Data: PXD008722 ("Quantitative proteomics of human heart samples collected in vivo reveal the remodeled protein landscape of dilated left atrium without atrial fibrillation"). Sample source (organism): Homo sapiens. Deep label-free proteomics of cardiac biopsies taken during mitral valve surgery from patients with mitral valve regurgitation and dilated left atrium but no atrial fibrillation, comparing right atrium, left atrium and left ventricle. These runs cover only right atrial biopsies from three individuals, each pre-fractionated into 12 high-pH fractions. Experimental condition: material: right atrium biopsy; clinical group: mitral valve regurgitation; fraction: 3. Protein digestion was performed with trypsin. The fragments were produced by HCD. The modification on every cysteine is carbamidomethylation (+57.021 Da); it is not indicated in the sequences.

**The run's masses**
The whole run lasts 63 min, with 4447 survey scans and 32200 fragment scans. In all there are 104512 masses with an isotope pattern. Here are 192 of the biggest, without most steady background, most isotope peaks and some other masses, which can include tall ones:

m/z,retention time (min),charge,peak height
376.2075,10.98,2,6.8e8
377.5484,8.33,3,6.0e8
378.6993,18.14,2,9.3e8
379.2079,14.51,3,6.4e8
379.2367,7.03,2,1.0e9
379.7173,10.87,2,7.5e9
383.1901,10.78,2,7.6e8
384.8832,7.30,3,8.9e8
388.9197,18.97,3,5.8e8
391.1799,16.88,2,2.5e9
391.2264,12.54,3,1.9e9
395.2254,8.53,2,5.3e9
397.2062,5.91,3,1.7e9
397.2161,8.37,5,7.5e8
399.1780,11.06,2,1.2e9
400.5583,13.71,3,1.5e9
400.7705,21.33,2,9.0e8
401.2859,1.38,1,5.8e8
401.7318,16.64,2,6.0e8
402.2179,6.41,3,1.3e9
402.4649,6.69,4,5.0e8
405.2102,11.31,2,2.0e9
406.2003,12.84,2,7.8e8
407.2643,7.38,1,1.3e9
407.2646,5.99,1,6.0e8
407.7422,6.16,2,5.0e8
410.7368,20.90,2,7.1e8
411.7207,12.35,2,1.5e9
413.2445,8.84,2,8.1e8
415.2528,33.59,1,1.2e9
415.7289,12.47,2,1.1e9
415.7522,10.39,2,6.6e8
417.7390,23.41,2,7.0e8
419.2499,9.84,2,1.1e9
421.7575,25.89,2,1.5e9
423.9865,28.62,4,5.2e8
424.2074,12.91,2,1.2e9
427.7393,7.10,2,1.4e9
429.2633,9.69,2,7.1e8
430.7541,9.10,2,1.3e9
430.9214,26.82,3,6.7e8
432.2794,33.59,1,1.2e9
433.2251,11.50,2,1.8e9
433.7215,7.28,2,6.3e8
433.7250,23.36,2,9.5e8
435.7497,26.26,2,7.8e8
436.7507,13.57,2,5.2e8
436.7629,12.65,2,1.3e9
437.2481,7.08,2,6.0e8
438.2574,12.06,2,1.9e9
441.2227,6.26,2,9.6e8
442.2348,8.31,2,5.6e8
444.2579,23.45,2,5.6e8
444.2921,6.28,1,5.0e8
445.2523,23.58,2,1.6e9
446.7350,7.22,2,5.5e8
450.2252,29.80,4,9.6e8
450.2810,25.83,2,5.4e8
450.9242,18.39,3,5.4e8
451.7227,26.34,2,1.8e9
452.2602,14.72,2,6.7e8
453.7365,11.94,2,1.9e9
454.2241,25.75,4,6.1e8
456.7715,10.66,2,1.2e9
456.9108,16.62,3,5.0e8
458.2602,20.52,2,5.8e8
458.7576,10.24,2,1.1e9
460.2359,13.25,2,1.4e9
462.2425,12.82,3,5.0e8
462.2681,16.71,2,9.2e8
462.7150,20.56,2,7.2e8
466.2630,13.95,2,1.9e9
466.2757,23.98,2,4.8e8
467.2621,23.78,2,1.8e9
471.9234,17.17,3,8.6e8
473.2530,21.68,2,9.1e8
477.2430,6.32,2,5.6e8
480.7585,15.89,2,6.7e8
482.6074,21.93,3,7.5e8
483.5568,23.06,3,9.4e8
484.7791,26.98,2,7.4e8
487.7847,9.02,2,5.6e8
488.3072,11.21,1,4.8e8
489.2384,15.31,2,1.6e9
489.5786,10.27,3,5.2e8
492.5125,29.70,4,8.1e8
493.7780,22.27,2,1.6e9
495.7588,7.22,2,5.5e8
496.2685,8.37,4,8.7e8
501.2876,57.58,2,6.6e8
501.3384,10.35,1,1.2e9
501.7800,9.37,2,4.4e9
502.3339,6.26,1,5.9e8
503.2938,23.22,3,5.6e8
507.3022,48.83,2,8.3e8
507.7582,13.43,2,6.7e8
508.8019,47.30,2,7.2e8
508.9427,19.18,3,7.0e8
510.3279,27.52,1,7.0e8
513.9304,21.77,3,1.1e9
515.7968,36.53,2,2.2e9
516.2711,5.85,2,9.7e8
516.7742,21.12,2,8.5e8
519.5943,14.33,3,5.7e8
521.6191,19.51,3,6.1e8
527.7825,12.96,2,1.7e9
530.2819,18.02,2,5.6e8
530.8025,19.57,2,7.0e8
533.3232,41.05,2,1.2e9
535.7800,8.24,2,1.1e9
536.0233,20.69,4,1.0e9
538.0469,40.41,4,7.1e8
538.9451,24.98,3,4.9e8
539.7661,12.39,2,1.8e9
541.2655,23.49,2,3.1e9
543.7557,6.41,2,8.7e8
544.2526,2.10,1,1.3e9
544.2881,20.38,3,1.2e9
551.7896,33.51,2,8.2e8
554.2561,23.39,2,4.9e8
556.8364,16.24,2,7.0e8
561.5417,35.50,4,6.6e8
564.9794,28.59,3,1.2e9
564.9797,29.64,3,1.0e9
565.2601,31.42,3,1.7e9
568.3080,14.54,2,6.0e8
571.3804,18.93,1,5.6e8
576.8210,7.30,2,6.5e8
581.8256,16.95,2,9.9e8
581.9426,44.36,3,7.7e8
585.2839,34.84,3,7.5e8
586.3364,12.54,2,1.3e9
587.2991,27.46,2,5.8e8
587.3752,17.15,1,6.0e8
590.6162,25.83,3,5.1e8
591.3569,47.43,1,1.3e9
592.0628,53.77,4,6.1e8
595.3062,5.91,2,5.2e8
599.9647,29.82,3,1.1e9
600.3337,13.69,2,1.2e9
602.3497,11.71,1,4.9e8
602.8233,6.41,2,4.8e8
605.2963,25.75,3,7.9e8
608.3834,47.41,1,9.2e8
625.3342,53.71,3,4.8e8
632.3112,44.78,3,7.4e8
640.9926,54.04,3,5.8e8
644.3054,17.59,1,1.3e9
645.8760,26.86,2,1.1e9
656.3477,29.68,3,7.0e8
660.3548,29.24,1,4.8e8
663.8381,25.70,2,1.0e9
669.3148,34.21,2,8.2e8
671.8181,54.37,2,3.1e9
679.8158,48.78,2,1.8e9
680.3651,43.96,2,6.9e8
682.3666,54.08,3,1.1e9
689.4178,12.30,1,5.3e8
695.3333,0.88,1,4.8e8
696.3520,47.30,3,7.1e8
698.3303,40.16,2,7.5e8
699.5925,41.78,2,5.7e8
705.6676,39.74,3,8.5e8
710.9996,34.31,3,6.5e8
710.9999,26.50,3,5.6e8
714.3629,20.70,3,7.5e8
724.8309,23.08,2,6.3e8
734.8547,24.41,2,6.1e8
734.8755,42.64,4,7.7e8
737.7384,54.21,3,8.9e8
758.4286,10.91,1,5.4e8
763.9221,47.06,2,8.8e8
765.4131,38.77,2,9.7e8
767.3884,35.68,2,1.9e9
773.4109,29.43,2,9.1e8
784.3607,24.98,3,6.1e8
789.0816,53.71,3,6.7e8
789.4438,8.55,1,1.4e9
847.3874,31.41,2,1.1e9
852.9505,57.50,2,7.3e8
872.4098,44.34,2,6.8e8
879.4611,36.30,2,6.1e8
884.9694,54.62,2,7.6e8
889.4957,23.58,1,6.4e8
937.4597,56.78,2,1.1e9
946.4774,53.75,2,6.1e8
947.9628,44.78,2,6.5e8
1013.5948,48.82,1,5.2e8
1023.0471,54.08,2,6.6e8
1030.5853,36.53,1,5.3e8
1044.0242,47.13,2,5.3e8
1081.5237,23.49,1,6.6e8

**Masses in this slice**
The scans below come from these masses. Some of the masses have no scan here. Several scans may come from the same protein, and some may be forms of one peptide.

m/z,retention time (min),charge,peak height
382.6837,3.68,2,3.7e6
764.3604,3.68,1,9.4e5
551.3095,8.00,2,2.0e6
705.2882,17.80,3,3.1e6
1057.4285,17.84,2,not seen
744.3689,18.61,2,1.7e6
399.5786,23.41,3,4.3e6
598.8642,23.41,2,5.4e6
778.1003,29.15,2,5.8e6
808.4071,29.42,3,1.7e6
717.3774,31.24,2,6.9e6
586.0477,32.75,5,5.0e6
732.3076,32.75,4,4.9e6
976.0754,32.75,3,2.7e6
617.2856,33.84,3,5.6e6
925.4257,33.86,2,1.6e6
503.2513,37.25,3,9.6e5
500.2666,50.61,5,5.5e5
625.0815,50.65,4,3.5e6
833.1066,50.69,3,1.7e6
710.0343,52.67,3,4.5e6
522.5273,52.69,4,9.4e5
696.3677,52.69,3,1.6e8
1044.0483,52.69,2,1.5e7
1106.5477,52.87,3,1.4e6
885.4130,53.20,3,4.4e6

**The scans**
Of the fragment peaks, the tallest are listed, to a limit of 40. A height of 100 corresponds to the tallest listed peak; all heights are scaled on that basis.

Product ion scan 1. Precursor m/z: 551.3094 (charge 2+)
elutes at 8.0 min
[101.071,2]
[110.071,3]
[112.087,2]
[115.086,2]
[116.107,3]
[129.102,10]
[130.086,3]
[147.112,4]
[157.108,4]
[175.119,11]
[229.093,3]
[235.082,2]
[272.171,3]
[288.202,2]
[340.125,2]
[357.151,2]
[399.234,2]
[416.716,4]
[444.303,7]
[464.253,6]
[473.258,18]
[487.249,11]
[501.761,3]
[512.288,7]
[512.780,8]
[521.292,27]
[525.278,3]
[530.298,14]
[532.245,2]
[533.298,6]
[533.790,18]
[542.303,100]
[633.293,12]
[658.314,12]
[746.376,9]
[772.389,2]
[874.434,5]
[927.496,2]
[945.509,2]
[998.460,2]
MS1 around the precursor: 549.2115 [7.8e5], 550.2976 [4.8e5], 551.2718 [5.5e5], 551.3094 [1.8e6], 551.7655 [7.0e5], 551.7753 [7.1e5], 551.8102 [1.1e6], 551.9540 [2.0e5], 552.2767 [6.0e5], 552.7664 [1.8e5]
Proposed sequence: RLESGDRIR (99%)
Protein: Myomesin-3 (MYOM3, Q5VTT5)
Marked peaks: 175.119 is y_1, 288.202 is y_2, 444.303 is y_3, 416.716 is y_7(2+), 945.509 is y_8, 473.258 is y_8(2+), 399.234 is b_3, 658.314 is b_6, 927.496 is b_8, 464.253 is b_8(2+), 157.108 is y_1-18, 525.278 is b_5-18, 542.303 is precursor-18(2+), 112.087 is imm R-17

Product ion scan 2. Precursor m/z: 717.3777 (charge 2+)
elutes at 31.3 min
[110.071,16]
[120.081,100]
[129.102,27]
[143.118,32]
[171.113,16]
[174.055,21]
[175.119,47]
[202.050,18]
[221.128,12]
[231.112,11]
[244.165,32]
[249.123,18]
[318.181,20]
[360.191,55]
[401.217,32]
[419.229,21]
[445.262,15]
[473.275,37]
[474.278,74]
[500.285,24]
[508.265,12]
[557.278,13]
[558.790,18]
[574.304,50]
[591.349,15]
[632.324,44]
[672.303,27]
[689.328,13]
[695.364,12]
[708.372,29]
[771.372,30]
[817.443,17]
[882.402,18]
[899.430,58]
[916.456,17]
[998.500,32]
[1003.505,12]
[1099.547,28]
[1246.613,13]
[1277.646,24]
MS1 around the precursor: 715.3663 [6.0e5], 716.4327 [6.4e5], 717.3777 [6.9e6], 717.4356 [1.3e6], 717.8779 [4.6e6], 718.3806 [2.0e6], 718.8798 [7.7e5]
Proposed sequence: GIFTVQVDENRR (99%)
Protein: Laminin subunit alpha-2 (LAMA2, P24043)
Marked peaks: 175.119 is y_1, 445.262 is y_3, 574.304 is y_4, 689.328 is y_5, 916.456 is y_7, 508.265 is y_8(2+), 558.790 is y_9(2+), 632.324 is y_10(2+), 171.113 is b_2, 318.181 is b_3, 419.229 is b_4, 557.278 is y_4-17, 672.303 is y_5-17, 771.372 is y_6-17, 899.430 is y_7-17, 998.500 is y_8-17, 1099.547 is y_9-17, 1246.613 is y_10-17, 401.217 is b_4-18, 500.285 is b_5-18, 143.118 is a_2, 708.372 is precursor-18(2+), 221.128 is int. FT-28, 231.112 is int. FT-18, 249.123 is int. FT, 120.081 is imm F

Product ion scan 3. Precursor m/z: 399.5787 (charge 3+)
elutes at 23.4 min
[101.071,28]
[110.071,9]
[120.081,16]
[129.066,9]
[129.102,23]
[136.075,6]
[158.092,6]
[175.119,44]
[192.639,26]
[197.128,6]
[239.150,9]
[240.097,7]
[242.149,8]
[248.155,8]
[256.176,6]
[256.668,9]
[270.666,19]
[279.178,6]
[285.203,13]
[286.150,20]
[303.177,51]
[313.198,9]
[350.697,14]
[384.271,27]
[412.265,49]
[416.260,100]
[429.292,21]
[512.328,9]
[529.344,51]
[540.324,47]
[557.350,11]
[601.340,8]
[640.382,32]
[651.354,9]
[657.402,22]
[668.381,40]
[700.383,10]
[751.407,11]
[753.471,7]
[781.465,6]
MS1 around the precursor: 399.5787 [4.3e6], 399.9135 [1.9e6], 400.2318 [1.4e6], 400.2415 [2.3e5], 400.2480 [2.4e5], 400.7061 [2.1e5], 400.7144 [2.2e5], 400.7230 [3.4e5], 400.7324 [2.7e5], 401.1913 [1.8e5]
Proposed sequence: VRGVQQLIQR (99%)
Protein: Xaa-Pro aminopeptidase 3 (XPNPEP3, Q9NQH7)
Marked peaks: 175.119 is y_1, 303.177 is y_2, 416.260 is y_3, 529.344 is y_4, 657.402 is y_5, 256.176 is b_2, 313.198 is b_3, 412.265 is b_4, 540.324 is b_5, 270.666 is b_5(2+), 668.381 is b_6, 781.465 is b_7, 158.092 is y_1-17, 286.150 is y_2-17, 640.382 is y_5-17, 239.150 is b_2-17, 120.081 is b_2-17(2+), 651.354 is b_6-17, 285.203 is a_3, 384.271 is a_4, 512.328 is a_5, 753.471 is a_7, 242.149 is int. QL, 101.071 is imm Q

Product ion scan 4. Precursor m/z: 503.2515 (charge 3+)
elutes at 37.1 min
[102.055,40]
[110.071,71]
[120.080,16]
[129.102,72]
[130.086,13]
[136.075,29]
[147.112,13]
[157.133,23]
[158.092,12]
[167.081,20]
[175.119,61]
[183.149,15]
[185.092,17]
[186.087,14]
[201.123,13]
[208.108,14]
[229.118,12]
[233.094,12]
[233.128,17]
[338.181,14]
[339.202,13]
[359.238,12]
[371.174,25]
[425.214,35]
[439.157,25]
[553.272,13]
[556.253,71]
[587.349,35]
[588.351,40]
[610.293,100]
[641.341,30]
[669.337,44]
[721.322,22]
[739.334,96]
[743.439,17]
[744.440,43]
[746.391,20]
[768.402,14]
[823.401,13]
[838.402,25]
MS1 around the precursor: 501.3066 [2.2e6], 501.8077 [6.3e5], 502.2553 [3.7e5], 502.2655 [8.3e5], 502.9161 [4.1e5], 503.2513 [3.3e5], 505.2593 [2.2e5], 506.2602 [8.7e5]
Proposed sequence: CPIQGLVEGQSYR isolated at M+1 (99%)
Protein: Myomesin-3 (MYOM3, Q5VTT5)
Marked peaks: 175.119 is y_1, 338.181 is y_2, 425.214 is y_3, 553.272 is y_4, 610.293 is y_5, 739.334 is y_6, 838.402 is y_7, 371.174 is b_3, 556.253 is b_5, 669.337 is b_6, 768.402 is b_7, 158.092 is y_1-17, 721.322 is y_6-18, 641.341 is a_6, 186.087 is int. QG, 201.123 is int. VE-28, 229.118 is int. VE, 339.202 is int. PIQ, 102.055 is imm E, 136.075 is imm Y

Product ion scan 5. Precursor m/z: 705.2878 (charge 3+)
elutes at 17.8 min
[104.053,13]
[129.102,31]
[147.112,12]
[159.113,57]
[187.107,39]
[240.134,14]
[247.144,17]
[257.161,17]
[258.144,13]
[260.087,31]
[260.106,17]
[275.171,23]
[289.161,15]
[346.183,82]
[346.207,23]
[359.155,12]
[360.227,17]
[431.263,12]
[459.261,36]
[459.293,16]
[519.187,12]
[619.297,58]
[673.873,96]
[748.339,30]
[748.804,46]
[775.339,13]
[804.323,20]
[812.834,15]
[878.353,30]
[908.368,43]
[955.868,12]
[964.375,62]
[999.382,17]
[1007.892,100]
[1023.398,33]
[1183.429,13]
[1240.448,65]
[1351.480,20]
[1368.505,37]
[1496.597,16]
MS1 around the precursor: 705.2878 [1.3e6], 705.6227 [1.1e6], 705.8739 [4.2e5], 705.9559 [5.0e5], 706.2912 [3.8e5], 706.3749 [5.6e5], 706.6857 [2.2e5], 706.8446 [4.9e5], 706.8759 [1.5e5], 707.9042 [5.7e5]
Proposed sequence: VSGDMQKQGCDCECLGGGR (99%)
Protein: 14 kDa phosphohistidine phosphatase (PHPT1, Q9NRX4)
Marked peaks: 289.161 is y_3, 346.183 is y_4, 459.261 is y_5, 619.297 is y_6, 748.339 is y_7, 908.368 is y_8, 1023.398 is y_9, 1183.429 is y_10, 1240.448 is y_11, 1368.505 is y_12, 1496.597 is y_13, 748.804 is y_13(2+), 812.834 is y_14(2+), 878.353 is y_15(2+), 964.375 is y_17(2+), 1007.892 is y_18(2+), 187.107 is b_2, 359.155 is b_4, 1351.480 is y_12-17, 804.323 is y_14-17(2+), 955.868 is y_17-17(2+), 999.382 is y_18-17(2+), 159.113 is a_2, 257.161 is int. QK, 260.087 is int. SGD, 260.106 is int. MQ, 104.053 is imm M

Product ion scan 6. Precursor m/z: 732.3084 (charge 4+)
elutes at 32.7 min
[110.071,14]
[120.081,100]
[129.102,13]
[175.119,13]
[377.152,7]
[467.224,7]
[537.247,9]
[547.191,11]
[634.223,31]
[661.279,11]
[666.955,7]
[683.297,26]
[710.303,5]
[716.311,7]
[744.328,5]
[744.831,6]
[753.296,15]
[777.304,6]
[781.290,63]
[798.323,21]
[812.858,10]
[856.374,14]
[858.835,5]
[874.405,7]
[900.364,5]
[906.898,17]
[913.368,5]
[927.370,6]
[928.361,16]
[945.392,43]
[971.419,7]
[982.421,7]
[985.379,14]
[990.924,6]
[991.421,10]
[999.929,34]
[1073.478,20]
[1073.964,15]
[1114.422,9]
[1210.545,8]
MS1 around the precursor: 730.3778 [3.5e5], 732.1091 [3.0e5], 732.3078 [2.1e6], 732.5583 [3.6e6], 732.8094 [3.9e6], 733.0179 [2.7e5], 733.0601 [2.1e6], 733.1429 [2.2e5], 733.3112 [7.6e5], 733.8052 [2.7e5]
Proposed sequence: CRDDSFFGETSHNYHKFDSEYER (99%)
Protein: Matrin-3 (MATR3, P43243)
Marked peaks: 175.119 is y_1, 467.224 is y_3, 683.297 is y_5, 798.323 is y_6, 945.392 is y_7, 1073.478 is y_8, 537.247 is y_8(2+), 1210.545 is y_9, 744.328 is y_11(2+), 812.858 is y_12(2+), 856.374 is y_13(2+), 906.898 is y_14(2+), 971.419 is y_15(2+), 999.929 is y_16(2+), 666.955 is y_16(3+), 547.191 is b_4, 634.223 is b_5, 781.290 is b_6, 928.361 is b_7, 985.379 is b_8, 1114.422 is b_9, 777.304 is b_13(2+), 858.835 is b_14(2+), 927.370 is b_15(2+), 991.421 is b_16(2+), 661.279 is b_16(3+), 710.303 is b_17(3+), 990.924 is y_16-18(2+), 753.296 is a_6, 900.364 is a_7, 110.071 is imm H, 120.081 is imm F, 744.831 is y_11(2+) iso1

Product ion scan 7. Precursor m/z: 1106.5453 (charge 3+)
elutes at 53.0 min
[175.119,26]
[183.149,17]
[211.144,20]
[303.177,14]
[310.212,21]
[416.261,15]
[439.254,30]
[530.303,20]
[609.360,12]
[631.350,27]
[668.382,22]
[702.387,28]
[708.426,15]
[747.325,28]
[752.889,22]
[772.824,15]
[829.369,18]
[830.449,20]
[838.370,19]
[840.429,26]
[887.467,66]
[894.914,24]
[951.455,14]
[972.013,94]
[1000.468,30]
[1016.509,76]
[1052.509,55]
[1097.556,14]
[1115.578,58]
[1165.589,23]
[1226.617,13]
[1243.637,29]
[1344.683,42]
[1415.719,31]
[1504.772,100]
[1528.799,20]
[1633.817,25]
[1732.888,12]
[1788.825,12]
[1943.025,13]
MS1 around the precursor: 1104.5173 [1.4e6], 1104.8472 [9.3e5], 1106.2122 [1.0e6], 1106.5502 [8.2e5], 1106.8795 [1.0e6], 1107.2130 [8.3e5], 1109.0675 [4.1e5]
Proposed sequence: unassigned

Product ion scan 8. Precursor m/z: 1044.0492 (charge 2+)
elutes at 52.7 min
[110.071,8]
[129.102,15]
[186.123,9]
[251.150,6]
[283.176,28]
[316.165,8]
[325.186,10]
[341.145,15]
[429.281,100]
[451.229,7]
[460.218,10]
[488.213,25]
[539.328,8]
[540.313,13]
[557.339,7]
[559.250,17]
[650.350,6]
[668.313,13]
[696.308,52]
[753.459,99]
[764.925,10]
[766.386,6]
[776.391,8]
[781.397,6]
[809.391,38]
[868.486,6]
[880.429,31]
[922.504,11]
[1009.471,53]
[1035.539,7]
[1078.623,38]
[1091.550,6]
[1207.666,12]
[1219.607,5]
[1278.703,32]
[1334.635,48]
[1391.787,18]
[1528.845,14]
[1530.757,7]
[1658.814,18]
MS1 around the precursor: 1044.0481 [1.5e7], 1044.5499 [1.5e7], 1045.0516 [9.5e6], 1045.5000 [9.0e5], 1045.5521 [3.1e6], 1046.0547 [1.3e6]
Proposed sequence: [+42.0106]-SNPFAHLAEPLDPVQPGKK (99%)
Protein: Cytoplasmic aconitate hydratase (ACO1, P21399)
Marked peaks: 429.281 is y_4, 557.339 is y_5, 753.459 is y_7, 868.486 is y_8, 1078.623 is y_10, 1207.666 is y_11, 1278.703 is y_12, 1391.787 is y_13, 1528.845 is y_14, 764.925 is y_14(2+), 922.504 is y_17(2+), 341.145 is b_3, 488.213 is b_4, 559.250 is b_5, 696.308 is b_6, 809.391 is b_7, 880.429 is b_8, 1009.471 is b_9, 1219.607 is b_11, 1334.635 is b_12, 1530.757 is b_14, 1658.814 is b_15, 129.102 is y_1-18, 540.313 is y_5-17, 460.218 is a_4, 668.313 is a_6, 781.397 is a_7, 1035.539 is precursor-17(2+), 186.123 is int. GK, 251.150 is int. HL, 283.176 is int. PGK, 316.165 is int. PFA, 325.186 is int. PVQ, 451.229 is int. HLAE, 650.350 is int. PLDPVQ, 110.071 is imm H

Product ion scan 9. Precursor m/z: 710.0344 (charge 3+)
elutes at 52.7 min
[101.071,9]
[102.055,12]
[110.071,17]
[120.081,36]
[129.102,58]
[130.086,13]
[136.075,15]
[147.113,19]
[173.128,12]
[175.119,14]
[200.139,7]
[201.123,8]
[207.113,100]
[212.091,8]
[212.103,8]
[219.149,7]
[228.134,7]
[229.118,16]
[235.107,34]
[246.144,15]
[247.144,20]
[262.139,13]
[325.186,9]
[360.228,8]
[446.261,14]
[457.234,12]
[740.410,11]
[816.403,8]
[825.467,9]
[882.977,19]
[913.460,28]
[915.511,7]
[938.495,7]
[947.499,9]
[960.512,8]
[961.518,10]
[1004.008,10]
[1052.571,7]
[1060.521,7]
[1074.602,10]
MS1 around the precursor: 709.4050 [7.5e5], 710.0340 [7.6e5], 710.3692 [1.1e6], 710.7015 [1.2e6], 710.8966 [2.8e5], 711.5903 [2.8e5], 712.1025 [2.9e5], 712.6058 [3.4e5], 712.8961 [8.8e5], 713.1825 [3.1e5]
Proposed sequence: SFEN[+0.9840]GIGKELHEQLVALDK (98%)
Protein: Carnitine O-palmitoyltransferase 2, mitochondrial (CPT2, P23786)
Marked peaks: 147.113 is y_1, 262.139 is y_2, 446.261 is y_4, 915.511 is y_8, 1052.571 is y_9, 740.410 is y_13(2+), 825.467 is y_15(2+), 882.977 is y_16(2+), 947.499 is y_17(2+), 235.107 is b_2, 129.102 is y_1-18, 130.086 is y_1-17, 938.495 is y_17-18(2+), 207.113 is a_2, 201.123 is int. LD-28, 228.134 is int. GIG, 229.118 is int. LD, 101.071 is imm Q, 102.055 is imm E, 110.071 is imm H, 120.081 is imm F

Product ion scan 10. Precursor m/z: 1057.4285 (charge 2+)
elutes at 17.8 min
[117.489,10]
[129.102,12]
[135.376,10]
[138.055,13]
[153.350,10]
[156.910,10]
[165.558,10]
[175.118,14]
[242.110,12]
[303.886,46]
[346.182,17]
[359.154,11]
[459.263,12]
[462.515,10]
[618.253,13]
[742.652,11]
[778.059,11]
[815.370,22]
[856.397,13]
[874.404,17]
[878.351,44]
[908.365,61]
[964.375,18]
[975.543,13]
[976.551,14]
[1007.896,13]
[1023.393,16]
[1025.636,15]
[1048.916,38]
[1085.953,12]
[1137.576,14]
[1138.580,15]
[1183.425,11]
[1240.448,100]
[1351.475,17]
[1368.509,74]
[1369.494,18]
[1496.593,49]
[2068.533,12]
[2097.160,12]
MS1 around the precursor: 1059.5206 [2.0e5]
Same neutral mass as scan 5, in a different charge state and at about the same time. Shared peaks include scan 5's y_9, y_10, y_11, y_12, y_13, y_15(2+), y_17(2+) and y_18(2+).
Proposed sequence: VSGDMQKQGCDCECLGGGR (99%)
Protein: 14 kDa phosphohistidine phosphatase (PHPT1, Q9NRX4)
Marked peaks: 175.118 is y_1, 346.182 is y_4, 459.263 is y_5, 908.365 is y_8, 1023.393 is y_9, 1183.425 is y_10, 1240.448 is y_11, 1368.509 is y_12, 1496.593 is y_13, 878.351 is y_15(2+), 964.375 is y_17(2+), 1007.896 is y_18(2+), 359.154 is b_4, 618.253 is b_6, 874.404 is b_8, 1351.475 is y_12-17, 856.397 is b_8-18, 1048.916 is precursor-17(2+)

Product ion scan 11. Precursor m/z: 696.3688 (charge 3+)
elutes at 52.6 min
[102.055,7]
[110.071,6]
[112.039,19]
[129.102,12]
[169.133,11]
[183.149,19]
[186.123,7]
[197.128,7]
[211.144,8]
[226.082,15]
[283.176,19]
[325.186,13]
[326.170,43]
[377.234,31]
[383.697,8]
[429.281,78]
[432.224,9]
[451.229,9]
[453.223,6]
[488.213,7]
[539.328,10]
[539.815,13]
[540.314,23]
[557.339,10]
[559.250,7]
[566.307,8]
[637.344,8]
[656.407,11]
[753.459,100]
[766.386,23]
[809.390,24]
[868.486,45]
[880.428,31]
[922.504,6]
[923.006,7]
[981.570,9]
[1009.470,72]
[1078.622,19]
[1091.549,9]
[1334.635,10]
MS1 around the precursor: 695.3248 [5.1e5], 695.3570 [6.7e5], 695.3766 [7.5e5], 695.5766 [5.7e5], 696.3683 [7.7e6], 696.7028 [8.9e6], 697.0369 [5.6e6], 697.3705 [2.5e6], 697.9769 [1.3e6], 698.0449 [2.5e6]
The same neutral mass as scan 8, at another charge and at about the same time. Recurring here: scan 8's b_9, b_12, y_4, y_5, y_7, y_8, y_10 and y_17(2+).
Proposed sequence: [+42.0106]-SNPFAHLAEPLDPVQPGKK (99%)
Protein: Cytoplasmic aconitate hydratase (ACO1, P21399)
Marked peaks: 429.281 is y_4, 557.339 is y_5, 656.407 is y_6, 753.459 is y_7, 377.234 is y_7(2+), 868.486 is y_8, 981.570 is y_9, 1078.622 is y_10, 539.815 is y_10(2+), 922.504 is y_17(2+), 488.213 is b_4, 559.250 is b_5, 809.390 is b_7, 880.428 is b_8, 1009.470 is b_9, 1334.635 is b_12, 129.102 is y_1-18, 540.314 is y_5-17, 226.082 is b_2-18, 102.055 is a_1, 169.133 is int. PV-28, 183.149 is int. PL-28, 186.123 is int. GK, 197.128 is int. PV, 211.144 is int. PL, 283.176 is int. PGK, 325.186 is int. PVQ, 326.170 is int. PLD, 451.229 is int. HLAE, 453.223 is int. PFAH, 566.307 is int. PFAHL, 637.344 is int. PFAHLA, 110.071 is imm H, 923.006 is y_17(2+) iso1

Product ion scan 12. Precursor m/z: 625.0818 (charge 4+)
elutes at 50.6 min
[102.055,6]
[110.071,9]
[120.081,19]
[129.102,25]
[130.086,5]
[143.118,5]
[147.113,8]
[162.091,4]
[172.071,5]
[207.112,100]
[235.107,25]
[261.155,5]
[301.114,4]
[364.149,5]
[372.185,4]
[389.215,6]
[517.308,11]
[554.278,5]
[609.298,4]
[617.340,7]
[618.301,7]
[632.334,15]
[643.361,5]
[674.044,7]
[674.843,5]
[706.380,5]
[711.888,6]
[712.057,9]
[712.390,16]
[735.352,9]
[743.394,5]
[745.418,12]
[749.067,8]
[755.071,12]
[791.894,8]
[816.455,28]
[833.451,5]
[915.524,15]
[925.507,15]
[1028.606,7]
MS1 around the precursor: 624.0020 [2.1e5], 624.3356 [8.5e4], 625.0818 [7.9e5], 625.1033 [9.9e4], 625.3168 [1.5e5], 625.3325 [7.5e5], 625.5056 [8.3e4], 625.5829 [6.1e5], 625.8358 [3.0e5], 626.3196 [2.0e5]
Proposed sequence: SFENGIGKELHEQLVALDKQNK (99%)
Protein: Carnitine O-palmitoyltransferase 2, mitochondrial (CPT2, P23786)
Marked peaks: 147.113 is y_1, 261.155 is y_2, 389.215 is y_3, 517.308 is y_4, 632.334 is y_5, 745.418 is y_6, 816.455 is y_7, 915.524 is y_8, 1028.606 is y_9, 643.361 is y_11(2+), 711.888 is y_12(2+), 925.507 is y_16(2+), 617.340 is y_16(3+), 674.044 is y_18(3+), 712.057 is y_19(3+), 755.071 is y_20(3+), 235.107 is b_2, 364.149 is b_3, 735.352 is b_13(2+), 791.894 is b_14(2+), 129.102 is y_1-18, 130.086 is y_1-17, 372.185 is y_3-17, 207.112 is a_2, 172.071 is int. NG, 301.114 is int. ENG, 102.055 is imm E, 110.071 is imm H, 120.081 is imm F, 712.390 is y_19(3+) iso1

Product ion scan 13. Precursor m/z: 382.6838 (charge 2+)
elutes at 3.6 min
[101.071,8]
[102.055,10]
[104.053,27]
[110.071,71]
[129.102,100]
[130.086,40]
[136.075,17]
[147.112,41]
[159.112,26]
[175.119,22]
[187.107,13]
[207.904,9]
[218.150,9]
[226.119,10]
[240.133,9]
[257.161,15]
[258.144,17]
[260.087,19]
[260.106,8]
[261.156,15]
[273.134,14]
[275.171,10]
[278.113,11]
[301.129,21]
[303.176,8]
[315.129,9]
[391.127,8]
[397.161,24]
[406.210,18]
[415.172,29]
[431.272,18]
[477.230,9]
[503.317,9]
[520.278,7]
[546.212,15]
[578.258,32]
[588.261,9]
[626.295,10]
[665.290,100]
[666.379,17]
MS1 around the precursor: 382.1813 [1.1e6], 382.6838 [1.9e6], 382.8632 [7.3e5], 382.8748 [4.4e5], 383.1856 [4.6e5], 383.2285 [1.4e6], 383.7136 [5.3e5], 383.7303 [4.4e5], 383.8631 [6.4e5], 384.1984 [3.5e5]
Proposed sequence: VSGDMQK (99%)
Protein: 14 kDa phosphohistidine phosphatase (PHPT1, Q9NRX4)
Marked peaks: 147.112 is y_1, 275.171 is y_2, 406.210 is y_3, 578.258 is y_5, 665.290 is y_6, 187.107 is b_2, 129.102 is y_1-18, 130.086 is y_1-17, 257.161 is y_2-18, 258.144 is y_2-17, 226.119 is b_3-18, 159.112 is a_2, 260.087 is int. SGD, 391.127 is int. SGDM, 101.071 is imm Q, 104.053 is imm M

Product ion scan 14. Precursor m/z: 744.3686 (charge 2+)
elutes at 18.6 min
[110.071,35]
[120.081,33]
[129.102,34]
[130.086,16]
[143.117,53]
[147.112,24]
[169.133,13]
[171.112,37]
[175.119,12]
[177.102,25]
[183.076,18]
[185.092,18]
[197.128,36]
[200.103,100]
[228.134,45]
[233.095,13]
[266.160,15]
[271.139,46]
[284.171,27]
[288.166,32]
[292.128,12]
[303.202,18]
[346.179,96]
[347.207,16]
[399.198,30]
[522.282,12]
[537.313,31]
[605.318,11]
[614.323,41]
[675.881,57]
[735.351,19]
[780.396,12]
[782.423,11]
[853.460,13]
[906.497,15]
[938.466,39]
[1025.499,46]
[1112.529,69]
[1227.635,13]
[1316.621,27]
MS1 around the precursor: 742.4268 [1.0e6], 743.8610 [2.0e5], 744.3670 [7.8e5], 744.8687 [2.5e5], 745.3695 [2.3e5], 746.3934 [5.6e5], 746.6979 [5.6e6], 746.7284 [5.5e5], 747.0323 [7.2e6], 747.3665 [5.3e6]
Proposed sequence: EMPSHCLVHLHK (90%)
Protein: Protoporphyrinogen oxidase (PPOX, P50336)
Marked peaks: 147.112 is y_1, 284.171 is y_2, 906.497 is y_7, 522.282 is y_8(2+), 1227.635 is y_10, 614.323 is y_10(2+), 129.102 is y_1-18, 130.086 is y_1-17, 266.160 is y_2-18, 605.318 is y_10-18(2+), 233.095 is a_2, 110.071 is imm H

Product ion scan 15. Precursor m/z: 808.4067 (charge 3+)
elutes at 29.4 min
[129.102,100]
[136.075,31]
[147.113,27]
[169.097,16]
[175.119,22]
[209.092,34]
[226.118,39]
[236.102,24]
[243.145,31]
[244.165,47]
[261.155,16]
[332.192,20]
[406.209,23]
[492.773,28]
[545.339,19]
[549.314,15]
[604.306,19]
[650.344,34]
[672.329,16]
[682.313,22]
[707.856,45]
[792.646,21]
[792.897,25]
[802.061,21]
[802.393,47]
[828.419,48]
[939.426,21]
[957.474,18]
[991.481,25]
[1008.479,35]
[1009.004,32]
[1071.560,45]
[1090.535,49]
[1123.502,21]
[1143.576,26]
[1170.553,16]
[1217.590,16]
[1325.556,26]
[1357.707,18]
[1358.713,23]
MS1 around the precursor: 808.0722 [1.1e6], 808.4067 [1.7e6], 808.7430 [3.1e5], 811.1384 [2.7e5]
Proposed sequence: NKYGSETGQVTISVFKHGDEPK isolated at M+2 (75%) / NKYGSETGQ[+0.9840]VTISVFKHGDEPK isolated at M+1 (15%)
Protein: Myomesin-3 (MYOM3, Q5VTT5)
Marked peaks for the first candidate: 147.113 is y_1, 244.165 is y_2, 682.313 is y_6, 957.474 is y_8, 1143.576 is y_10, 1357.707 is y_12, 243.145 is b_2, 406.209 is b_3, 129.102 is y_1-18, 226.118 is b_2-17, 802.061 is precursor-17(3+), 136.075 is imm Y, 802.393 is precursor-17(3+) iso1, 1358.713 is y_12 iso1

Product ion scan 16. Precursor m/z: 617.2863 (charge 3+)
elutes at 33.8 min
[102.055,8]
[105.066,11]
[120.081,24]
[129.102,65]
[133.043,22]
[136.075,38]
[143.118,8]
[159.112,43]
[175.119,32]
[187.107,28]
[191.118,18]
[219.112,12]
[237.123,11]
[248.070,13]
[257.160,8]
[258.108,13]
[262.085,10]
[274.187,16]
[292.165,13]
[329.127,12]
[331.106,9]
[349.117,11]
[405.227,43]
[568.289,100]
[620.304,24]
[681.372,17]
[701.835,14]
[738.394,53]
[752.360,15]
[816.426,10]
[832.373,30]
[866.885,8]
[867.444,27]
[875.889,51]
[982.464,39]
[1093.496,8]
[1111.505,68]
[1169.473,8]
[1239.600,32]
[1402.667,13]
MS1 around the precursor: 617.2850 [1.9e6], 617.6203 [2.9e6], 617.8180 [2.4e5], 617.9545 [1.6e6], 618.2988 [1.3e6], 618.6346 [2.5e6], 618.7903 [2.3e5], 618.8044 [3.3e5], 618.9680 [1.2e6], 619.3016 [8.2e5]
Proposed sequence: VSCTYKEDEGLYMVR (99%)
Protein: Myomesin-3 (MYOM3, Q5VTT5)
Marked peaks: 175.119 is y_1, 274.187 is y_2, 405.227 is y_3, 568.289 is y_4, 681.372 is y_5, 738.394 is y_6, 867.444 is y_7, 982.464 is y_8, 1111.505 is y_9, 1239.600 is y_10, 620.304 is y_10(2+), 1402.667 is y_11, 701.835 is y_11(2+), 752.360 is y_12(2+), 832.373 is y_13(2+), 875.889 is y_14(2+), 187.107 is b_2, 1169.473 is b_10, 257.160 is y_2-17, 1093.496 is y_9-18, 866.885 is y_14-18(2+), 329.127 is b_3-18, 159.112 is a_2, 248.070 is int. SC, 262.085 is int. CT, 292.165 is int. YK, 331.106 is int. SCT-18, 349.117 is int. SCT, 102.055 is imm E, 133.043 is imm C(cam), 136.075 is imm Y

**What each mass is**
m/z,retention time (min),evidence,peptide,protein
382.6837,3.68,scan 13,VSGDMQK,PHPT1
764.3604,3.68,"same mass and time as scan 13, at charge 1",VSGDMQK,PHPT1
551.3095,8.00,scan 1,RLESGDRIR,MYOM3
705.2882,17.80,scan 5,VSGDMQKQGCDCECLGGGR,PHPT1
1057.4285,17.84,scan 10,VSGDMQKQGCDCECLGGGR,PHPT1
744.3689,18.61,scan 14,EMPSHCLVHLHK,PPOX
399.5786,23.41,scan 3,VRGVQQLIQR,XPNPEP3
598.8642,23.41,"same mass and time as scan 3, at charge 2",VRGVQQLIQR,XPNPEP3
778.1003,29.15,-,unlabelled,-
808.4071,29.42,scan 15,NKYGSETGQVTISVFKHGDEPK isolated at M+2 (uncertain),MYOM3
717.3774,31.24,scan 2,GIFTVQVDENRR,LAMA2
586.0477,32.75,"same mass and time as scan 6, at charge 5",CRDDSFFGETSHNYHKFDSEYER,MATR3
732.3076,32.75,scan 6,CRDDSFFGETSHNYHKFDSEYER,MATR3
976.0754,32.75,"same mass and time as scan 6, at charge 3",CRDDSFFGETSHNYHKFDSEYER,MATR3
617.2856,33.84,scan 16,VSCTYKEDEGLYMVR,MYOM3
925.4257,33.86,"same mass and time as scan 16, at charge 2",VSCTYKEDEGLYMVR,MYOM3
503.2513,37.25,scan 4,CPIQGLVEGQSYR isolated at M+1,MYOM3
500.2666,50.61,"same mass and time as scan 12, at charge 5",SFENGIGKELHEQLVALDKQNK,CPT2
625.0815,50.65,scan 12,SFENGIGKELHEQLVALDKQNK,CPT2
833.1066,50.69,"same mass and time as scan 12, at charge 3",SFENGIGKELHEQLVALDKQNK,CPT2
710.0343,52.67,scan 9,SFEN[+0.9840]GIGKELHEQLVALDK,CPT2
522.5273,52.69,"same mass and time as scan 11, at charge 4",[+42.0106]-SNPFAHLAEPLDPVQPGKK,ACO1
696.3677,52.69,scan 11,[+42.0106]-SNPFAHLAEPLDPVQPGKK,ACO1
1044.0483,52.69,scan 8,[+42.0106]-SNPFAHLAEPLDPVQPGKK,ACO1
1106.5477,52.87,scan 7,unlabelled,-
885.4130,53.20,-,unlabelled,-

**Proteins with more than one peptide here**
- Scans 1, 4, 15 and 16: 4 peptides of Myomesin-3 (MYOM3, Q5VTT5). These scans cover residues 332-346, 432-444, 1260-1268 and 1411-1432 of its 1437 residues.
- Scans 5, 10 and 13: 2 peptides of 14 kDa phosphohistidine phosphatase (PHPT1, Q9NRX4). These scans cover residues 60-78 of its 125 residues.
- Scans 9 and 12: 2 peptides of Carnitine O-palmitoyltransferase 2, mitochondrial (CPT2, P23786). These scans cover residues 86-107 of its 658 residues.